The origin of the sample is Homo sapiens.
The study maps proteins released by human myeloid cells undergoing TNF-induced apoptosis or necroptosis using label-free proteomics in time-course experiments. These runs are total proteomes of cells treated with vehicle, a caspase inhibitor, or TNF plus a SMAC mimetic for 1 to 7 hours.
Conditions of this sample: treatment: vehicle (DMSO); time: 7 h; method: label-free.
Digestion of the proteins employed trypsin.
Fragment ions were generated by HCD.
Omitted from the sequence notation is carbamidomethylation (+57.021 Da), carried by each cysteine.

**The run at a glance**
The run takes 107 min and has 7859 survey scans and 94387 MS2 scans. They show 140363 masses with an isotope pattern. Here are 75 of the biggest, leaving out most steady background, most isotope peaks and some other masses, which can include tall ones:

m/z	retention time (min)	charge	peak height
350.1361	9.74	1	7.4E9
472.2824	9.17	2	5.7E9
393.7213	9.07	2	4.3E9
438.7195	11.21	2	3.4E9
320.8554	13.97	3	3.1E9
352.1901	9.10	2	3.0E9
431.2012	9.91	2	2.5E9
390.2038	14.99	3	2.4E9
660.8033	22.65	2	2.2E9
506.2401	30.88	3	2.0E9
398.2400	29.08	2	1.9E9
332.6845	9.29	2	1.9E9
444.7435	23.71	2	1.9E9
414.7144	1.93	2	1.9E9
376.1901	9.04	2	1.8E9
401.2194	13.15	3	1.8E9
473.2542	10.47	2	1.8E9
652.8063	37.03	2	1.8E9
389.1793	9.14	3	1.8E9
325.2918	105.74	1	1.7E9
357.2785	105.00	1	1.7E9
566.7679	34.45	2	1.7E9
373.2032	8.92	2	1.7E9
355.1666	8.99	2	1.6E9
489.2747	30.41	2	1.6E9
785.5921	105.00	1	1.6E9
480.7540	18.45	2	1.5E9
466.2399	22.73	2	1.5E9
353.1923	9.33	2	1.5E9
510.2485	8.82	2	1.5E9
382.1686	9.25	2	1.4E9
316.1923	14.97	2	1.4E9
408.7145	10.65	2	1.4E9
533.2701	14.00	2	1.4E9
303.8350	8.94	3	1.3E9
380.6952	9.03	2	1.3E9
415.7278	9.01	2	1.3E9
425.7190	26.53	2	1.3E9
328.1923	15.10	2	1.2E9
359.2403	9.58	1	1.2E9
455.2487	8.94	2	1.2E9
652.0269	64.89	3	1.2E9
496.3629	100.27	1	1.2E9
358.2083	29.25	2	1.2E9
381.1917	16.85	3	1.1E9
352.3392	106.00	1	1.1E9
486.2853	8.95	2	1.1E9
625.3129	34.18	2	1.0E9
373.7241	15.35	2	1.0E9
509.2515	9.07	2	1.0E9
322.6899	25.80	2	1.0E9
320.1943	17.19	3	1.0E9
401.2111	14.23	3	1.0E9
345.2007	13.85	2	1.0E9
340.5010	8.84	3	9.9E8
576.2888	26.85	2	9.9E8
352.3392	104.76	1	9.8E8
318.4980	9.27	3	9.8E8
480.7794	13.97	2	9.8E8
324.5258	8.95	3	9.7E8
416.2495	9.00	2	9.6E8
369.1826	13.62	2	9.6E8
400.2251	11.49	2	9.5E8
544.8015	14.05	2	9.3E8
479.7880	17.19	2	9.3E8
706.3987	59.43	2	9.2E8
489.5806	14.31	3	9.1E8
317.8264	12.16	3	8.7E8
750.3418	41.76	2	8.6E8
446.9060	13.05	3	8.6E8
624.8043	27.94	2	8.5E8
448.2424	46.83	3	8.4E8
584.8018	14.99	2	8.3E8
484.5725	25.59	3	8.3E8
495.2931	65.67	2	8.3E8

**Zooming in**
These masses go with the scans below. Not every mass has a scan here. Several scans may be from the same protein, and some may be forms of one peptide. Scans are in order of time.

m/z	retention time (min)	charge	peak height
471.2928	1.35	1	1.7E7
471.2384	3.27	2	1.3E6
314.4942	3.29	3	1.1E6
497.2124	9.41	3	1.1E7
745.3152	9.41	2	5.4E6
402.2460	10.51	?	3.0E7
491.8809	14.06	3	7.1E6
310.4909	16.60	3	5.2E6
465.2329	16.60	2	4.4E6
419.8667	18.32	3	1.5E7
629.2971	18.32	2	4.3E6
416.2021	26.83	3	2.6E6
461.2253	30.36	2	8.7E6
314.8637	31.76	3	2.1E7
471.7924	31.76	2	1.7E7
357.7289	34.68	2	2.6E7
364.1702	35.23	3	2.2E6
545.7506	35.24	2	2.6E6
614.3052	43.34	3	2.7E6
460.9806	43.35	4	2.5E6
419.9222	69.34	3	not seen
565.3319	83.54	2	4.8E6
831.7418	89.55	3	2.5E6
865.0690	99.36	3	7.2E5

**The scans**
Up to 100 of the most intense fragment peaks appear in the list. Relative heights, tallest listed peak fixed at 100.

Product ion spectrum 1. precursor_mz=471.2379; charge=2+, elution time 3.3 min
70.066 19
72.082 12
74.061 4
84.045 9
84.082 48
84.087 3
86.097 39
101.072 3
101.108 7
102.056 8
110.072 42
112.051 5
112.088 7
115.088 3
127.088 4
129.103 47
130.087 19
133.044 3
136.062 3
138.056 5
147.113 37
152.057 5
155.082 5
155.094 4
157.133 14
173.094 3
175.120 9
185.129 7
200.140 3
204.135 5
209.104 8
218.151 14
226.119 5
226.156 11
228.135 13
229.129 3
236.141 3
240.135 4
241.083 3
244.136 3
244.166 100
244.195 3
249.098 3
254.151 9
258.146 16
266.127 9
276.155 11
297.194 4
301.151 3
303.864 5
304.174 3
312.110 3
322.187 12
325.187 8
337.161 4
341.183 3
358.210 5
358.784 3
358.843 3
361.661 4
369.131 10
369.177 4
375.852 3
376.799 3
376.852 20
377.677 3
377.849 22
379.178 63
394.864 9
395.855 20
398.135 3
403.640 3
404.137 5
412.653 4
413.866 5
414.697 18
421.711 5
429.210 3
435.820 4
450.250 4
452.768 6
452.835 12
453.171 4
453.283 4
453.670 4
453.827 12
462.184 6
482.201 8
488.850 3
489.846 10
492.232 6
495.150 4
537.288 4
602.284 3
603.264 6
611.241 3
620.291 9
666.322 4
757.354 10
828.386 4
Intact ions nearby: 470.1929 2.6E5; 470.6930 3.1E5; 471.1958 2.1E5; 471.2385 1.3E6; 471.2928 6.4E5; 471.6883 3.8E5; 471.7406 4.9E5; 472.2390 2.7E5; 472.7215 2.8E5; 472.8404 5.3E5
Interpreted peaks:
m/z 147.11: y1+
m/z 276.16: y2+
m/z 492.23: y4+
m/z 620.29: y5+
m/z 757.35: y6+
m/z 379.18: y6++
m/z 828.39: y7+
m/z 414.70: y7++
m/z 185.13: b2+
m/z 322.19: b3+
m/z 450.25: b4+
m/z 666.32: b6+
m/z 129.10: y1-H2O+
m/z 130.09: y1-NH3+
m/z 258.15: y2-H2O+
m/z 602.28: y5-H2O+
m/z 603.26: y5-NH3+
m/z 304.17: b3-H2O+
m/z 157.13: a2+
m/z 337.16: internal AHQ
m/z 482.20: internal HQSE
m/z 84.05: immonium E-H2O
m/z 84.08: immonium K-NH3
m/z 86.10: immonium L/I
m/z 101.07: immonium Q
m/z 101.11: immonium K
m/z 102.06: immonium E
m/z 110.07: immonium H
Shortlist:
  LAHQSEEK	0.99

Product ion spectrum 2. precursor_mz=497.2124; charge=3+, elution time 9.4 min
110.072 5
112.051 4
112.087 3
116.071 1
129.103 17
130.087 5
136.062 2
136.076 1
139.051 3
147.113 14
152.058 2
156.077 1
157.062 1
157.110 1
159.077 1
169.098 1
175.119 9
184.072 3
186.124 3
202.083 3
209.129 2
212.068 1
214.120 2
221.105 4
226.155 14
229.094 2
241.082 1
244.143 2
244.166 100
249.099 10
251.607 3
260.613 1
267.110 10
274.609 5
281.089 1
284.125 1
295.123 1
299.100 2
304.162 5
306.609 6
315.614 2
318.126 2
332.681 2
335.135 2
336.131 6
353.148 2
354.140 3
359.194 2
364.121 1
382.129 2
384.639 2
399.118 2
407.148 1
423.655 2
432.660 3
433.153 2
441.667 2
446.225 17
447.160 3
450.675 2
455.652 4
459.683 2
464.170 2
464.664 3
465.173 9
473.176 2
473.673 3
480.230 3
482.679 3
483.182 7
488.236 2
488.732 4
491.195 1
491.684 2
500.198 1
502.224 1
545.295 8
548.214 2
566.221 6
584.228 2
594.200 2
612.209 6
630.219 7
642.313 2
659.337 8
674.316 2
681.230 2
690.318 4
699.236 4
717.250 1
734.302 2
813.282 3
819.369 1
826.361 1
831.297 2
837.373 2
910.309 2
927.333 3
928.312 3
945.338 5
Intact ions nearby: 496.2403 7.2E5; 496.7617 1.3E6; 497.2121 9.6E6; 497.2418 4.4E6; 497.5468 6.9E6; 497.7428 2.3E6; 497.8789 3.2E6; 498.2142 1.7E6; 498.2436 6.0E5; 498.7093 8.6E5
Interpreted peaks:
m/z 147.11: y1+
m/z 244.17: y2+
m/z 359.19: y3+
m/z 446.23: y4+
m/z 545.30: y5+
m/z 659.34: y6+
m/z 267.11: b2+
m/z 354.14: b3+
m/z 483.18: b4+
m/z 630.22: b5+
m/z 315.61: b5++
m/z 717.25: b6+
m/z 831.30: b7+
m/z 945.34: b8+
m/z 473.18: b8++
m/z 566.22: b10++
m/z 129.10: y1-H2O+
m/z 130.09: y1-NH3+
m/z 226.16: y2-H2O+
m/z 642.31: y6-NH3+
m/z 249.10: b2-H2O+
m/z 336.13: b3-H2O+
m/z 465.17: b4-H2O+
m/z 612.21: b5-H2O+
m/z 306.61: b5-H2O++
m/z 699.24: b6-H2O+
m/z 813.28: b7-H2O+
m/z 407.15: b7-H2O++
m/z 927.33: b8-H2O+
m/z 928.31: b8-NH3+
m/z 464.17: b8-H2O++
m/z 464.66: b8-NH3++
m/z 184.07: internal SN-H2O
m/z 186.12: internal NV-CO
m/z 202.08: internal SN
m/z 214.12: internal NV
m/z 229.09: internal NN
m/z 364.12: internal SEM[Oxidation]
m/z 110.07: immonium H
Shortlist:
  EHSEM[Oxidation]SNNVSDPK	0.99
Looks chimeric with: RYPSGEER, 2+, precursor 497.24. Ions: y1+ 175.12, y2+ 304.16, y6+ 674.32, b6+ 690.32, b7+ 819.37, y7+ 837.37

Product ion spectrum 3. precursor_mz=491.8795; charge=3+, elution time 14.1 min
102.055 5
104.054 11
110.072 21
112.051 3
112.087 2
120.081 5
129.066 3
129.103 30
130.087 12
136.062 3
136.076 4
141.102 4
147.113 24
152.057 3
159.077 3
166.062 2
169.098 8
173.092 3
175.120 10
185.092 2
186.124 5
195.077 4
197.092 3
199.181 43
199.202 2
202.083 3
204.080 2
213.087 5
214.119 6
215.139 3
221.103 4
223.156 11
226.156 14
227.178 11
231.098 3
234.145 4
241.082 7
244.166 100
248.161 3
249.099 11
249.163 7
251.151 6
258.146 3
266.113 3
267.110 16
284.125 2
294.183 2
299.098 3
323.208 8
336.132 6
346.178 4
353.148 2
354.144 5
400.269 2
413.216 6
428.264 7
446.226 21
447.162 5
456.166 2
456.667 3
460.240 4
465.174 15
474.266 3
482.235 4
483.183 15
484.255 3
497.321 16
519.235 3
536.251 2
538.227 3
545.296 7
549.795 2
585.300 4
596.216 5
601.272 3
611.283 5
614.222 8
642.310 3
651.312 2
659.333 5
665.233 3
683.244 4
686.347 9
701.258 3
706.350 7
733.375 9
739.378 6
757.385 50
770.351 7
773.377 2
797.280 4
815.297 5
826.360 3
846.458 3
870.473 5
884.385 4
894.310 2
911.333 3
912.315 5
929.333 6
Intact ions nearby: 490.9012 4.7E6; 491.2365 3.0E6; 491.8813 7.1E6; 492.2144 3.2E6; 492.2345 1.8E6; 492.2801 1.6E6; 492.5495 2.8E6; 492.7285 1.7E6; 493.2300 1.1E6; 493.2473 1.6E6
Against scan 2, this peptide measures about 16.00 Da lighter. The peaks in common include that scan's b2+, b3+, b4+, y1+, y2+, y4+, y5+ and y6+. Shifted by that mass, divided by the ion's charge: that scan's b5+ to 614.22, b6+ to 701.26, b7+ to 815.30, b8+ to 929.33, b8++ to 465.17.
Interpreted peaks:
m/z 147.11: y1+
m/z 244.17: y2+
m/z 446.23: y4+
m/z 545.30: y5+
m/z 659.33: y6+
m/z 773.38: y7+
m/z 267.11: b2+
m/z 354.14: b3+
m/z 483.18: b4+
m/z 614.22: b5+
m/z 701.26: b6+
m/z 815.30: b7+
m/z 929.33: b8+
m/z 465.17: b8++
m/z 129.10: y1-H2O+
m/z 130.09: y1-NH3+
m/z 226.16: y2-H2O+
m/z 642.31: y6-NH3+
m/z 249.10: b2-H2O+
m/z 336.13: b3-H2O+
m/z 596.22: b5-H2O+
m/z 683.24: b6-H2O+
m/z 797.28: b7-H2O+
m/z 911.33: b8-H2O+
m/z 912.32: b8-NH3+
m/z 456.17: b8-H2O++
m/z 456.67: b8-NH3++
m/z 102.06: a1+
m/z 185.09: internal DP-CO
m/z 186.12: internal NV-CO
m/z 202.08: internal SN
m/z 213.09: internal DP
m/z 214.12: internal NV
m/z 104.05: immonium M
m/z 110.07: immonium H
Shortlist:
  EHSEMSNNVSDPK	0.99
Looks chimeric with: LIATTAHEK, 2+, precursor 492.28. Ions: b2+ 227.18, y3+ 413.22, y4+ 484.26, y5+ 585.30, y6+ 686.35, y7+ 757.39, y8+ 870.47

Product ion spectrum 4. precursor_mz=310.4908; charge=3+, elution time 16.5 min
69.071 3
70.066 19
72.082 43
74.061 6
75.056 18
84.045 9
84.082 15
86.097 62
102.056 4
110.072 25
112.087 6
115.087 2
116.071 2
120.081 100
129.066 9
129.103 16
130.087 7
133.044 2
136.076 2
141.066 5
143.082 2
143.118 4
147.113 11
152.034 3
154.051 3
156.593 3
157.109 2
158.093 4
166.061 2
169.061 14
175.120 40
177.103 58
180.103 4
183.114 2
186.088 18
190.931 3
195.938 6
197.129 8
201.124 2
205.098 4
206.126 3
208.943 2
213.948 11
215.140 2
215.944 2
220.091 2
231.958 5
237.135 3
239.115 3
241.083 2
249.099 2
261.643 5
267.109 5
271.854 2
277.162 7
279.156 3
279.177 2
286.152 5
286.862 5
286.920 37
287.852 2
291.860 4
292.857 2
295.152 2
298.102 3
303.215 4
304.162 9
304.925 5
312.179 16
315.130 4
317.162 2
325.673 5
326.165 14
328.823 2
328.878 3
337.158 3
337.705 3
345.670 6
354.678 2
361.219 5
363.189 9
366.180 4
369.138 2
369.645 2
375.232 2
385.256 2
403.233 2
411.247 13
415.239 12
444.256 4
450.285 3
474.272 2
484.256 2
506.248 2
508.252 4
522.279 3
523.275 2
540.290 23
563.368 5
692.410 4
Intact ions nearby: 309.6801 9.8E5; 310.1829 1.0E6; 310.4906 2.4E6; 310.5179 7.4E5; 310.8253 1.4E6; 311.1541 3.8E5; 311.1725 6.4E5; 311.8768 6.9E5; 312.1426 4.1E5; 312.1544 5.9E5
Interpreted peaks:
m/z 175.12: y1+
m/z 312.18: y2+
m/z 156.59: y2++
m/z 411.25: y3+
m/z 206.13: y3++
m/z 540.29: y4+
m/z 363.19: y6++
m/z 205.10: b2+
m/z 157.11: y1-H2O+
m/z 158.09: y1-NH3+
m/z 295.15: y2-NH3+
m/z 522.28: y4-H2O+
m/z 261.64: y4-H2O++
m/z 325.67: y5-H2O++
m/z 326.17: y5-NH3++
m/z 354.68: y6-NH3++
m/z 177.10: a2+
m/z 186.09: internal GQ
m/z 237.14: internal VH
m/z 315.13: internal GQE
m/z 366.18: internal EVH
m/z 72.08: immonium V
m/z 84.05: immonium E-H2O
m/z 102.06: immonium E
m/z 110.07: immonium H
m/z 112.09: immonium R-NH3
m/z 120.08: immonium F
Shortlist:
  GFGQEVHR	0.95

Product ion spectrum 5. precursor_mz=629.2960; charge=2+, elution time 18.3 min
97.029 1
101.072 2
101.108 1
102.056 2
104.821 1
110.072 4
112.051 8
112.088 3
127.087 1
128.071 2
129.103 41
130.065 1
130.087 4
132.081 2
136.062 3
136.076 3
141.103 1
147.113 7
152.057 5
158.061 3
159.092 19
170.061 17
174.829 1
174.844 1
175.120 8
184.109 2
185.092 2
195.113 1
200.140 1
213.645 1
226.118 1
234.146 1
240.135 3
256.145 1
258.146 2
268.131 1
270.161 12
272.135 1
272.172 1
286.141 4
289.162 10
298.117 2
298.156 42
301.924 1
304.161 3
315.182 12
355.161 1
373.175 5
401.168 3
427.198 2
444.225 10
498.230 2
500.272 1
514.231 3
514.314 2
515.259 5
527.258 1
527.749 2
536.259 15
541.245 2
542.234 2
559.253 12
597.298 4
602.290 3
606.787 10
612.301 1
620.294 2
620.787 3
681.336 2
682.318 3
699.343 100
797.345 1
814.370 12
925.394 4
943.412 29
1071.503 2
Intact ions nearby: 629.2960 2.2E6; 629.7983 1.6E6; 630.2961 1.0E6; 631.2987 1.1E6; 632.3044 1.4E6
Interpreted peaks:
m/z 175.12: y1+
m/z 289.16: y2+
m/z 515.26: y4+
m/z 602.29: y5+
m/z 699.34: y6+
m/z 814.37: y7+
m/z 943.41: y8+
m/z 1071.50: y9+
m/z 536.26: y9++
m/z 315.18: b2+
m/z 444.23: b3+
m/z 559.25: b4+
m/z 272.14: y2-NH3+
m/z 498.23: y4-NH3+
m/z 681.34: y6-H2O+
m/z 682.32: y6-NH3+
m/z 797.35: y7-NH3+
m/z 925.39: y8-H2O+
m/z 527.26: y9-H2O++
m/z 527.75: y9-NH3++
m/z 298.16: b2-NH3+
m/z 427.20: b3-NH3+
m/z 541.25: b4-H2O+
m/z 620.29: prec-H2O++
m/z 620.79: prec-NH3++
m/z 185.09: internal PS
m/z 240.14: internal KE-H2O
m/z 258.15: internal KE
m/z 355.16: internal KED-H2O
m/z 373.18: internal KED
m/z 101.11: immonium K
m/z 102.06: immonium E
m/z 112.09: immonium R-NH3
m/z 159.09: immonium W
Shortlist:
  WKEDPSPENR	0.99

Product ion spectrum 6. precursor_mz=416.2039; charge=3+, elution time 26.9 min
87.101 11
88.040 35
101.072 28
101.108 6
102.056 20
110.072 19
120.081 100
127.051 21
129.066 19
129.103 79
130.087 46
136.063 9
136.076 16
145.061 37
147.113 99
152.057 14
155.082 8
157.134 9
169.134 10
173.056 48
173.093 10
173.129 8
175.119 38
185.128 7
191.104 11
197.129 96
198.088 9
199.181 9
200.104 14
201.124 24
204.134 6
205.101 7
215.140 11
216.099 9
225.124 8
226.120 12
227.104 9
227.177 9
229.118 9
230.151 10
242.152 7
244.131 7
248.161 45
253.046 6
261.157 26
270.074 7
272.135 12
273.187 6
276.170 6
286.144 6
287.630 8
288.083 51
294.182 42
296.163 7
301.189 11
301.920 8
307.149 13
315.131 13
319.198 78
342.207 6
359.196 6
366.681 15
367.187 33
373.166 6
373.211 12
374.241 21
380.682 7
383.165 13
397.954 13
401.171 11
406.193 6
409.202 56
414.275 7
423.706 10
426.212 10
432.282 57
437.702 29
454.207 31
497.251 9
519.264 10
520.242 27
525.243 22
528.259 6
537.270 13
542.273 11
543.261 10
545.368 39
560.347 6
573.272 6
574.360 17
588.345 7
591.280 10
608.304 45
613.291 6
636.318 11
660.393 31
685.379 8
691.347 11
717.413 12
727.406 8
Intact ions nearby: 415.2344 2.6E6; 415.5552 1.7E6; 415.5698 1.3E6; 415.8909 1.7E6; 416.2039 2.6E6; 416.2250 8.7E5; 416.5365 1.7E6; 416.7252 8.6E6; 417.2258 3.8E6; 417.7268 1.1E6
Interpreted peaks:
m/z 147.11: y1+
m/z 373.21: y3+
m/z 244.13: y4++
m/z 691.35: y6+
m/z 272.14: b2+
m/z 409.20: b3+
m/z 205.10: b3++
m/z 613.29: b5+
m/z 307.15: b5++
m/z 380.68: b6++
m/z 437.70: b7++
m/z 129.10: y1-H2O+
m/z 130.09: y1-NH3+
m/z 88.04: immonium D
m/z 101.11: immonium K
m/z 102.06: immonium E
m/z 110.07: immonium H
m/z 120.08: immonium F
Shortlist:
  RDHFGFNPEK	0.99

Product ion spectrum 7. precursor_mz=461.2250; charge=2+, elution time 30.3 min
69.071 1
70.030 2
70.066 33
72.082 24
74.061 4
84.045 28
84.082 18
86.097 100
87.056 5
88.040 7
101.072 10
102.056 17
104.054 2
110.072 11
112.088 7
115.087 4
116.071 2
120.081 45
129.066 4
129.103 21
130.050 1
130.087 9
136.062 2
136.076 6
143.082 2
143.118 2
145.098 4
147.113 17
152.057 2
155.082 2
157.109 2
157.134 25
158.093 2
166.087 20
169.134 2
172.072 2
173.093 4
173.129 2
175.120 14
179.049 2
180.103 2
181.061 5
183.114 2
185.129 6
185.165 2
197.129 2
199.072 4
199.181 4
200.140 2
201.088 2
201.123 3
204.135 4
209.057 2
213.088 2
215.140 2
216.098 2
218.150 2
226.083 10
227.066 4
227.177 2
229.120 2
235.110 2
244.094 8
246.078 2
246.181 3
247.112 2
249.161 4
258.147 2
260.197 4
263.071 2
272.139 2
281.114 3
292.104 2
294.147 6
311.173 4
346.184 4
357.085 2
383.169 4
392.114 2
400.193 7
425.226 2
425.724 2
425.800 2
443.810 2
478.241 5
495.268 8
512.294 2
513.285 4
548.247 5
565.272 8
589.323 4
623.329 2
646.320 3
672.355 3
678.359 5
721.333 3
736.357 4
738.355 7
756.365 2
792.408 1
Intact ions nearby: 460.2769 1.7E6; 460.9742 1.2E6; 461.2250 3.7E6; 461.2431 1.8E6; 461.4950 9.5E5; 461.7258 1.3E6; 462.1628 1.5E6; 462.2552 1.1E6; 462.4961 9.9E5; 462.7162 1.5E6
Interpreted peaks:
m/z 166.09: y1+
m/z 281.11: y2+
m/z 565.27: y4+
m/z 678.36: y5+
m/z 792.41: y6+
m/z 244.09: b2+
m/z 513.29: b4+
m/z 756.37: b6+
m/z 548.25: y4-NH3+
m/z 226.08: b2-H2O+
m/z 227.07: b2-NH3+
m/z 495.27: b4-H2O+
m/z 623.33: b5-H2O+
m/z 738.36: b6-H2O+
m/z 102.06: a1+
m/z 216.10: a2+
m/z 400.19: internal RQD
m/z 512.29: internal NIRQ
m/z 84.05: immonium E-H2O
m/z 86.10: immonium L/I
m/z 87.06: immonium N
m/z 88.04: immonium D
m/z 101.07: immonium Q
m/z 112.09: immonium R-NH3
m/z 120.08: immonium F
Shortlist:
  ENIRQDF	0.99

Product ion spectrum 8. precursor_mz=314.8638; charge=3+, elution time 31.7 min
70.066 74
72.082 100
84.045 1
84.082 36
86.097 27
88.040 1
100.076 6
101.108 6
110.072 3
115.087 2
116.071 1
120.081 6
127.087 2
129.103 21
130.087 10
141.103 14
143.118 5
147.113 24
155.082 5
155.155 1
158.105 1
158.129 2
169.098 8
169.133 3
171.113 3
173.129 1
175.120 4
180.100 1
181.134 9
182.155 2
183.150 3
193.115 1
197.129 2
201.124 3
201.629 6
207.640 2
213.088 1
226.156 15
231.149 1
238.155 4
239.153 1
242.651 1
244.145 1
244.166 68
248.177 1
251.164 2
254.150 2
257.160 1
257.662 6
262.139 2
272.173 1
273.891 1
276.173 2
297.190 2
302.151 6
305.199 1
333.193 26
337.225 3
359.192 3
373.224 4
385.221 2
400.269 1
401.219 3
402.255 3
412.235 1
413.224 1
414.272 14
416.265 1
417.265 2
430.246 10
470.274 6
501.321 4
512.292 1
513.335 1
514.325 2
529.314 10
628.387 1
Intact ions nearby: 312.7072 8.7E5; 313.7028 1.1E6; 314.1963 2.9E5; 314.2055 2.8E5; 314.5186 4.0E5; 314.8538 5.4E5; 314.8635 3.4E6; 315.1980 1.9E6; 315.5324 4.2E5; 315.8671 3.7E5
Interpreted peaks:
m/z 147.11: y1+
m/z 244.17: y2+
m/z 158.11: y3++
m/z 414.27: y4+
m/z 207.64: y4++
m/z 276.17: b2+
m/z 333.19: b3+
m/z 430.25: b4+
m/z 529.31: b5+
m/z 628.39: b6+
m/z 129.10: y1-H2O+
m/z 130.09: y1-NH3+
m/z 226.16: y2-H2O+
m/z 297.19: y6-NH3++
m/z 412.24: b4-H2O+
m/z 413.22: b4-NH3+
m/z 512.29: b5-NH3+
m/z 101.11: a1+
m/z 248.18: a2+
m/z 305.20: a3+
m/z 501.32: a5+
m/z 127.09: internal GP-CO
m/z 141.10: internal AP-CO
m/z 143.12: internal VA-CO
m/z 155.08: internal GP
m/z 169.10: internal AP
m/z 169.13: internal PV-CO
m/z 171.11: internal VA
m/z 197.13: internal PV
m/z 254.15: internal GPV
m/z 302.15: internal FGP
m/z 401.22: internal FGPV
m/z 70.07: immonium P
m/z 72.08: immonium V
m/z 84.08: immonium K-NH3
m/z 120.08: immonium F
Shortlist:
  KFGPVVAPK	0.99

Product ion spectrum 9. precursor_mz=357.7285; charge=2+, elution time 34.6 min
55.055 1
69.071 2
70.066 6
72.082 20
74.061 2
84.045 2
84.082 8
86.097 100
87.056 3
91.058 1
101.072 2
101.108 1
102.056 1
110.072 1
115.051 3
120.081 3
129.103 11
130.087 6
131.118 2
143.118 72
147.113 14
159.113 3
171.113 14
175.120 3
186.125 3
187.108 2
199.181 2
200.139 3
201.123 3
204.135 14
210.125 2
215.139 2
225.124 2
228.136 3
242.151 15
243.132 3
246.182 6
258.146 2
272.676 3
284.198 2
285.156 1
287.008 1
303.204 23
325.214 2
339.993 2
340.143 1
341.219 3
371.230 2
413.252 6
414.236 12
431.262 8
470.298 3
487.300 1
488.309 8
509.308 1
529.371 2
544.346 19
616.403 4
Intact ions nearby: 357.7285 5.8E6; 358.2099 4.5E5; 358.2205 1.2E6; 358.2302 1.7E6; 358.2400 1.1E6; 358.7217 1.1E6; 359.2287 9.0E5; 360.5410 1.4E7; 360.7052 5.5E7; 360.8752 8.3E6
Interpreted peaks:
m/z 147.11: y1+
m/z 204.14: y2+
m/z 303.20: y3+
m/z 431.26: y4+
m/z 544.35: y5+
m/z 272.68: y5++
m/z 171.11: b2+
m/z 284.20: b3+
m/z 129.10: y1-H2O+
m/z 130.09: y1-NH3+
m/z 186.13: y2-H2O+
m/z 187.11: y2-NH3+
m/z 413.25: y4-H2O+
m/z 414.24: y4-NH3+
m/z 143.12: a2+
m/z 200.14: internal QV-CO
m/z 228.14: internal QV
m/z 242.15: internal IQ
m/z 285.16: internal QVG
m/z 341.22: internal IQV
m/z 72.08: immonium V
m/z 84.05: immonium Q-NH3
m/z 84.08: immonium K-NH3
m/z 86.10: immonium L/I
m/z 101.07: immonium Q
m/z 101.11: immonium K
Shortlist:
  GLIQVGK	0.95

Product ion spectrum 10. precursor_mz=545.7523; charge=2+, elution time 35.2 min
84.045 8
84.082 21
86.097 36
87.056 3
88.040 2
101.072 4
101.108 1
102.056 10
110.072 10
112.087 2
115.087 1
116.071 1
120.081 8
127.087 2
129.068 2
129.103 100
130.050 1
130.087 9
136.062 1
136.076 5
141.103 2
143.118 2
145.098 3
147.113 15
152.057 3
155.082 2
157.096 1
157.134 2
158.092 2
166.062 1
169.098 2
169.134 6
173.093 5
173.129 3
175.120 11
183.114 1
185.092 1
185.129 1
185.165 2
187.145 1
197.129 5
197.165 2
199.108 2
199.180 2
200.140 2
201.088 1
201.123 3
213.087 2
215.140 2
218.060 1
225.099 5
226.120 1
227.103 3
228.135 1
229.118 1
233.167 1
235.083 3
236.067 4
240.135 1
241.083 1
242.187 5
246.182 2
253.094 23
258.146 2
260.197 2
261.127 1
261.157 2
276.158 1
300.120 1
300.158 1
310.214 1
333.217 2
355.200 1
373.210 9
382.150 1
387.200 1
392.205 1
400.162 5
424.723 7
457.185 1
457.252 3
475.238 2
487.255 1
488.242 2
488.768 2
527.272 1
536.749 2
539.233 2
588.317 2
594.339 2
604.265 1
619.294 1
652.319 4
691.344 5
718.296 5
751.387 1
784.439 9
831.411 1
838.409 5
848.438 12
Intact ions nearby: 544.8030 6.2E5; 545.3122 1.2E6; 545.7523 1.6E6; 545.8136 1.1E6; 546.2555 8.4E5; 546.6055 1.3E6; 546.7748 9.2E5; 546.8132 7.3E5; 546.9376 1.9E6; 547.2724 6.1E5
Relative to scan 6, this peptide measures about 156.10 Da lighter. Shared peaks include that scan's y1+, y3+ and y6+. Shifted by that mass: that scan's b5+ to 457.19 (b4+ here).
Interpreted peaks:
m/z 147.11: y1+
m/z 276.16: y2+
m/z 373.21: y3+
m/z 487.26: y4+
m/z 691.34: y6+
m/z 838.41: y7+
m/z 488.24: y8++
m/z 253.09: b2+
m/z 400.16: b3+
m/z 457.19: b4+
m/z 718.30: b6+
m/z 129.10: y1-H2O+
m/z 130.09: y1-NH3+
m/z 258.15: y2-H2O+
m/z 355.20: y3-H2O+
m/z 235.08: b2-H2O+
m/z 382.15: b3-H2O+
m/z 88.04: a1+
m/z 225.10: a2+
m/z 536.75: prec-H2O++
m/z 84.05: immonium E-H2O
m/z 84.08: immonium K-NH3
m/z 87.06: immonium N
m/z 101.11: immonium K
m/z 102.06: immonium E
m/z 110.07: immonium H
m/z 120.08: immonium F
Shortlist:
  DHFGFNPEK	0.99

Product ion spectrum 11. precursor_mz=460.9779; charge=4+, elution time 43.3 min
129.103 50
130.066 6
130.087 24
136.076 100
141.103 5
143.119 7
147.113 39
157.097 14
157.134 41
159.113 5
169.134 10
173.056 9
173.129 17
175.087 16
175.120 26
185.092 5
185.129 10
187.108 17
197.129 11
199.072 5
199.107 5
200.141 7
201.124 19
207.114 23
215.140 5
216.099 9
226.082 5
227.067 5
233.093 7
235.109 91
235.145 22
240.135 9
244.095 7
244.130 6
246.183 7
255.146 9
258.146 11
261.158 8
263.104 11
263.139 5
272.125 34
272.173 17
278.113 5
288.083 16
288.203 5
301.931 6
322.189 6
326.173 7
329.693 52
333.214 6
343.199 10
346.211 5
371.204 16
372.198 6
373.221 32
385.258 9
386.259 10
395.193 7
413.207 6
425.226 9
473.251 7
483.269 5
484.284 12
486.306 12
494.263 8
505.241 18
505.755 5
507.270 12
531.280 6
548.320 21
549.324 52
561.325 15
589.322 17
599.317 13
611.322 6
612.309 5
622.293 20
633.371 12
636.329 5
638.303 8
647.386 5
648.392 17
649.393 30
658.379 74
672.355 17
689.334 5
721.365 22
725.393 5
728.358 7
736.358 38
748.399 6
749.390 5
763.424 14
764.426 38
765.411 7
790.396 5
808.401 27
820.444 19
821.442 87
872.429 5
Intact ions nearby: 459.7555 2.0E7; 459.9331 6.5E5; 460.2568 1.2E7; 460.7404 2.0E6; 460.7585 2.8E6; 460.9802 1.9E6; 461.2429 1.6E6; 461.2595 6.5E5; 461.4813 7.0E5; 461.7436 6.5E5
Interpreted peaks:
m/z 147.11: y1+
m/z 346.21: y3+
m/z 483.27: y4+
m/z 612.31: y5+
m/z 725.39: y6+
m/z 872.43: y7+
m/z 505.24: y8++
m/z 611.32: y10++
m/z 263.14: b2+
m/z 129.10: y1-H2O+
m/z 130.09: y1-NH3+
m/z 258.15: y2-NH3+
m/z 473.25: y8-CH4SO++
m/z 235.15: a2+
m/z 136.08: immonium Y
Shortlist:
  VYNENLVHM[Oxidation]IEHAQK	0.90
Looks chimeric with: VGDVYIPR, 2+, precursor 459.76. Ions: b2+ 157.10, y1+ 175.12, b3+ 272.13, y2+ 272.17, y3+ 385.26, y4+ 548.32, y5+ 647.39

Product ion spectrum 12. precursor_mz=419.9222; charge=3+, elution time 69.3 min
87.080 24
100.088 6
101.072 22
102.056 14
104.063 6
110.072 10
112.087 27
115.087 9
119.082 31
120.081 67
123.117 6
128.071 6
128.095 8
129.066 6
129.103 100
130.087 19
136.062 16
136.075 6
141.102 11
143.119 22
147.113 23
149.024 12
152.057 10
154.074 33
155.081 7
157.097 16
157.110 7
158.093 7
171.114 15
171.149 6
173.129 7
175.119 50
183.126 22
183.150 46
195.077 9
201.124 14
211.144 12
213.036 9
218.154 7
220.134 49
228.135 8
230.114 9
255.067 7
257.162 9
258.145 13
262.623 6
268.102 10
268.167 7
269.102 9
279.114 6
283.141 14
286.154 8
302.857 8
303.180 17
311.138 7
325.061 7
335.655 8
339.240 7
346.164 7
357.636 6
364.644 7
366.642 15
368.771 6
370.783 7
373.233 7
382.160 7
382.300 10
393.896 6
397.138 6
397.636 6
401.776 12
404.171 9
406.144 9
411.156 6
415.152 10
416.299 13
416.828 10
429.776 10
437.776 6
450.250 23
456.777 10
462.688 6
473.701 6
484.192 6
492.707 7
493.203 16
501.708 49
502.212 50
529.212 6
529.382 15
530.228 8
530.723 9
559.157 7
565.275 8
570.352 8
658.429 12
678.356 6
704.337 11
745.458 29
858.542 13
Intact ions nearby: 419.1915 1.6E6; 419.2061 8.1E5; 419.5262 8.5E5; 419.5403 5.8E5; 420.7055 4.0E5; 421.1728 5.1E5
Interpreted peaks:
m/z 147.11: y1+
m/z 416.30: y3+
m/z 529.38: y4+
m/z 658.43: y5+
m/z 745.46: y6+
m/z 373.23: y6++
m/z 858.54: y7+
m/z 429.78: y7++
m/z 230.11: b2+
m/z 129.10: y1-H2O+
m/z 130.09: y1-NH3+
m/z 101.07: immonium Q
m/z 102.06: immonium E
m/z 112.09: immonium R-NH3
Shortlist:
  TQGLLSEILRK	0.90

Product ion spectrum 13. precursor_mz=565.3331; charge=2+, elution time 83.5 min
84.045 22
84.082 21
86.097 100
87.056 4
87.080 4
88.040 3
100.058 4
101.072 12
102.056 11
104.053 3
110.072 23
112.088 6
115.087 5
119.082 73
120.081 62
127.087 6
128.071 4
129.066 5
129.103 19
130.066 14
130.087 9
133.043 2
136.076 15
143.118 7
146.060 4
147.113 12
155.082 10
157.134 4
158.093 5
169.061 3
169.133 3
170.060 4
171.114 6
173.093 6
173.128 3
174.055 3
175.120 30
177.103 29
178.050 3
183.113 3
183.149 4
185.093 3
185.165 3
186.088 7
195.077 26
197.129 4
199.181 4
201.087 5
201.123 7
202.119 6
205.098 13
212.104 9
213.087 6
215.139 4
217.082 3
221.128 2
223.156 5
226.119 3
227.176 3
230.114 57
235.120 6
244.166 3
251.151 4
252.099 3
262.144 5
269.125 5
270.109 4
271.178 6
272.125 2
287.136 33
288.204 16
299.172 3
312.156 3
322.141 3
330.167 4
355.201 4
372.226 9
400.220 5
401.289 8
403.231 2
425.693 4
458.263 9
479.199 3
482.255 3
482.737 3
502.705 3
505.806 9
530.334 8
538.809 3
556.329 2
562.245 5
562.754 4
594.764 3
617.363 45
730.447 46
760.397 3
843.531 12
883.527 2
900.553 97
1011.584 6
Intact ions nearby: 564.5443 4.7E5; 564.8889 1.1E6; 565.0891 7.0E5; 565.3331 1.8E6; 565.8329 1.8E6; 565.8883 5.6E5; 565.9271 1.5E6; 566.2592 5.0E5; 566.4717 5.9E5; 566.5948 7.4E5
Against scan 12, this peptide measures about 128.09 Da lighter. The peaks in common include scan 12's b2+. Shifted by that mass: that scan's y3+ to 288.20 (y2+ here), y4+ to 401.29 (y3+ here), y5+ to 530.33 (y4+ here), y6+ to 617.36 (y5+ here), y7+ to 730.45 (y6+ here).
Interpreted peaks:
m/z 175.12: y1+
m/z 288.20: y2+
m/z 401.29: y3+
m/z 530.33: y4+
m/z 617.36: y5+
m/z 730.45: y6+
m/z 843.53: y7+
m/z 900.55: y8+
m/z 230.11: b2+
m/z 287.14: b3+
m/z 400.22: b4+
m/z 158.09: y1-NH3+
m/z 271.18: y2-NH3+
m/z 883.53: y8-NH3+
m/z 1011.58: y9-NH3+
m/z 505.81: y9-H2O++
m/z 212.10: b2-H2O+
m/z 213.09: b2-NH3+
m/z 269.13: b3-H2O+
m/z 270.11: b3-NH3+
m/z 202.12: a2+
m/z 372.23: a4+
m/z 556.33: prec-H2O++
m/z 143.12: internal GL-CO
m/z 171.11: internal GL
m/z 173.13: internal LS-CO
m/z 183.11: internal LS-H2O
m/z 186.09: internal QG
m/z 199.18: internal LL-CO
m/z 201.12: internal LS
m/z 217.08: internal SE
m/z 227.18: internal LL
m/z 299.17: internal QGL
m/z 312.16: internal LSE-H2O
m/z 330.17: internal LSE
m/z 84.05: immonium E-H2O
m/z 86.10: immonium L/I
m/z 101.07: immonium Q
m/z 102.06: immonium E
m/z 112.09: immonium R-NH3
Shortlist:
  TQGLLSEILR	0.99

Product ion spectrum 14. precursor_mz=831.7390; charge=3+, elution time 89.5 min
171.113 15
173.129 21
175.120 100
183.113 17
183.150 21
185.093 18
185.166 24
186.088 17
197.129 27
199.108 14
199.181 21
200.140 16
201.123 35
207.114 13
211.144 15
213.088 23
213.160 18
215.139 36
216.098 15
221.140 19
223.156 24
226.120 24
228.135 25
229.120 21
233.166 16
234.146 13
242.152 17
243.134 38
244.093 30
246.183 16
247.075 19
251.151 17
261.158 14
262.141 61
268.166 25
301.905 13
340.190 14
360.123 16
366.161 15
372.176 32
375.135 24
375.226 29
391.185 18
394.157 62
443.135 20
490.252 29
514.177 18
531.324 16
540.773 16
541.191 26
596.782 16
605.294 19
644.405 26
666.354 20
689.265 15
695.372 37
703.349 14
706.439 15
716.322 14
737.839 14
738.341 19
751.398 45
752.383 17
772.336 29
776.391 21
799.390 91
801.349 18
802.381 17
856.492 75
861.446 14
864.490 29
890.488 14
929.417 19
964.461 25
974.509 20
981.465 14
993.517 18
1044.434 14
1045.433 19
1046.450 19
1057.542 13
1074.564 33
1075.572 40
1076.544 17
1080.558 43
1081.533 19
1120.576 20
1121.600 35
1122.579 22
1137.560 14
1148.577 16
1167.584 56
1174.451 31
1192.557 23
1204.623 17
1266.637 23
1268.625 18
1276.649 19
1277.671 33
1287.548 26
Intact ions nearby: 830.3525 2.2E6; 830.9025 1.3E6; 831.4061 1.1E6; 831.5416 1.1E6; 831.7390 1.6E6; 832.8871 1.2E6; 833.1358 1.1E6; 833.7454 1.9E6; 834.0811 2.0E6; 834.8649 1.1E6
Interpreted peaks:
m/z 175.12: y1+
m/z 751.40: y5+
m/z 864.49: y6+
m/z 993.52: y7+
m/z 1080.56: y8+
m/z 540.77: y8++
m/z 1167.58: y9+
m/z 1266.64: y10+
m/z 211.14: b2+
m/z 340.19: b3+
m/z 695.37: b6+
m/z 1081.53: b10-NH3+
m/z 183.15: a2+
Shortlist:
  PLEQQVSTNTEVSSEIYQWVR	0.90

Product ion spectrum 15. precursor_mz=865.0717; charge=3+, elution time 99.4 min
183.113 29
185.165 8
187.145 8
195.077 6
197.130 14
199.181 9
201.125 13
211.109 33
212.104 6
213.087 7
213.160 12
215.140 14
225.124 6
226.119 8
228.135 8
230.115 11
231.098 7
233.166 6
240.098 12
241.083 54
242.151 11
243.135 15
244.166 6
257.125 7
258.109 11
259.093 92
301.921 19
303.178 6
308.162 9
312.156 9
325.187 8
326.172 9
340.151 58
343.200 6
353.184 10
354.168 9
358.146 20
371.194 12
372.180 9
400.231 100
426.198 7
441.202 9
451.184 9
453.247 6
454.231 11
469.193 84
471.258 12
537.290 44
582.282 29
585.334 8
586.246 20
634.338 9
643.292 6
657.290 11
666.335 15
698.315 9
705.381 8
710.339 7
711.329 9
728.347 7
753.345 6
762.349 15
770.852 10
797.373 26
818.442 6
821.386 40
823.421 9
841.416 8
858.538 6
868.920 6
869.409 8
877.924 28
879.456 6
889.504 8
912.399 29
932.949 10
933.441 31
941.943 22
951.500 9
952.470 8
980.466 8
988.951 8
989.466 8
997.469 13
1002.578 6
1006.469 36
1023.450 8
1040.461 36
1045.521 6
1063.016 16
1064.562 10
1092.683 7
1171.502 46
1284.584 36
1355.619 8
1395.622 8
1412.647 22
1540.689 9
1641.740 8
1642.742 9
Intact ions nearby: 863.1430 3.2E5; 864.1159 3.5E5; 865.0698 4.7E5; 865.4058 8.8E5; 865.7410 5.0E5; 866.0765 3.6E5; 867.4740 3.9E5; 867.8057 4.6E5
Interpreted peaks:
m/z 303.18: y2+
m/z 400.23: y3+
m/z 537.29: y4+
m/z 666.34: y5+
m/z 797.37: y6+
m/z 912.40: y7+
m/z 1040.46: y8+
m/z 1171.50: y9+
m/z 586.25: y9++
m/z 1284.58: y10+
m/z 1412.65: y11+
m/z 1540.69: y12+
m/z 770.85: y12++
m/z 1641.74: y13+
m/z 821.39: y13++
m/z 877.92: y14++
m/z 941.94: y15++
m/z 1006.47: y16++
m/z 1063.02: y17++
m/z 469.19: b4+
m/z 582.28: b5+
m/z 711.33: b6+
m/z 952.47: b8+
m/z 1023.45: y8-NH3+
m/z 1395.62: y11-NH3+
m/z 698.32: y11-NH3++
m/z 762.35: y12-NH3++
m/z 868.92: y14-H2O++
m/z 869.41: y14-NH3++
m/z 932.95: y15-H2O++
m/z 933.44: y15-NH3++
m/z 997.47: y16-H2O++
m/z 211.11: b2-H2O+
m/z 340.15: b3-H2O+
m/z 451.18: b4-H2O+
m/z 201.13: a2+
m/z 187.15: internal LT-CO
m/z 197.13: internal E[Dehydrated]L-CO
m/z 212.10: internal TQ-H2O
m/z 213.09: internal EE[Dehydrated]-CO
m/z 215.14: internal LT
m/z 225.12: internal E[Dehydrated]L
m/z 226.12: internal PQ
m/z 230.12: internal TQ
m/z 240.10: internal EQ-H2O
m/z 241.08: internal EE[Dehydrated]
m/z 242.15: internal QL
m/z 243.14: internal LE
m/z 257.13: internal QQ
m/z 258.11: internal EQ
m/z 325.19: internal QLT-H2O
m/z 343.20: internal QLT
m/z 353.18: internal LEQ-H2O
m/z 354.17: internal EE[Dehydrated]L
m/z 371.19: internal LEQ
m/z 471.26: internal QLTQ
m/z 1642.74: y13+ 13C
Shortlist:
  EVEE[Dehydrated]LEQLTQQLMQDMEHPQR	0.40
  EVE[Dehydrated]ELEQLTQQLMQDMEHPQR	0.25
  E[Dehydrated]VEELEQLTQQLMQDMEHPQR	0.20

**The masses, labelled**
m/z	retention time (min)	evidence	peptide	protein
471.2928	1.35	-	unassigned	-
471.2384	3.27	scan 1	LAHQSEEK	CARD9
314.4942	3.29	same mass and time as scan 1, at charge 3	LAHQSEEK	CARD9
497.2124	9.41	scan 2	EHSEM[Oxidation]SNNVSDPK	SATB1
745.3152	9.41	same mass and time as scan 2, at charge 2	EHSEM[Oxidation]SNNVSDPK	SATB1
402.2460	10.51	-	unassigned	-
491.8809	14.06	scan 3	EHSEMSNNVSDPK	SATB1
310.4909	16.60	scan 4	GFGQEVHR	SCAF8
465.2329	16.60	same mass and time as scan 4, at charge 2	GFGQEVHR	SCAF8
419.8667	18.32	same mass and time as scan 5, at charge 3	WKEDPSPENR	SATB1
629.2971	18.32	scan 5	WKEDPSPENR	SATB1
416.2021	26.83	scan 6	RDHFGFNPEK	SCAF8
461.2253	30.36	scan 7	ENIRQDF	BCAS2
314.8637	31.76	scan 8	KFGPVVAPK	ZYX
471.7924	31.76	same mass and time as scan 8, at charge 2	KFGPVVAPK	ZYX
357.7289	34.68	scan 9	GLIQVGK	SATB1
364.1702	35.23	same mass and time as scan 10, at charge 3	DHFGFNPEK	SCAF8
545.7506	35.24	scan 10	DHFGFNPEK	SCAF8
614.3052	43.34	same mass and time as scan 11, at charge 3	VYNENLVHM[Oxidation]IEHAQK	BCAS2
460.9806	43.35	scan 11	VYNENLVHM[Oxidation]IEHAQK	BCAS2
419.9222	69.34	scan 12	TQGLLSEILRK	SATB1 (or a close relative)
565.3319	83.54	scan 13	TQGLLSEILR	SATB1 (or a close relative)
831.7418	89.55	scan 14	PLEQQVSTNTEVSSEIYQWVR	SATB1
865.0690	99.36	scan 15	EVEE[Dehydrated]LEQLTQQLMQDMEHPQR (site uncertain)	ZYX

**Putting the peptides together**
- Scans 2, 3, 5, 9, 12, 13 and 14: 6 peptides of DNA-binding protein SATB1 (SATB1, Q01826). These scans cover residues 12-24, 130-136, 360-380, 401-411 and 534-543 of its 763 residues. 2 of the peptides could also come from a close relative.
- Scans 4, 6 and 10: 3 peptides of SR-related and CTD-associated factor 8 (SCAF8, Q9UPN6). These scans cover residues 1082-1091 and 1140-1147 of its 1271 residues.
- Scans 7 and 11: 2 peptides of Pre-mRNA-splicing factor SPF27 (BCAS2, O75934). These scans cover residues 137-151 and 219-225 of its 225 residues.
- Scans 8 and 15: 2 peptides of Zyxin (ZYX, Q15942). These scans cover residues 25-33 and 355-375 of its 572 residues.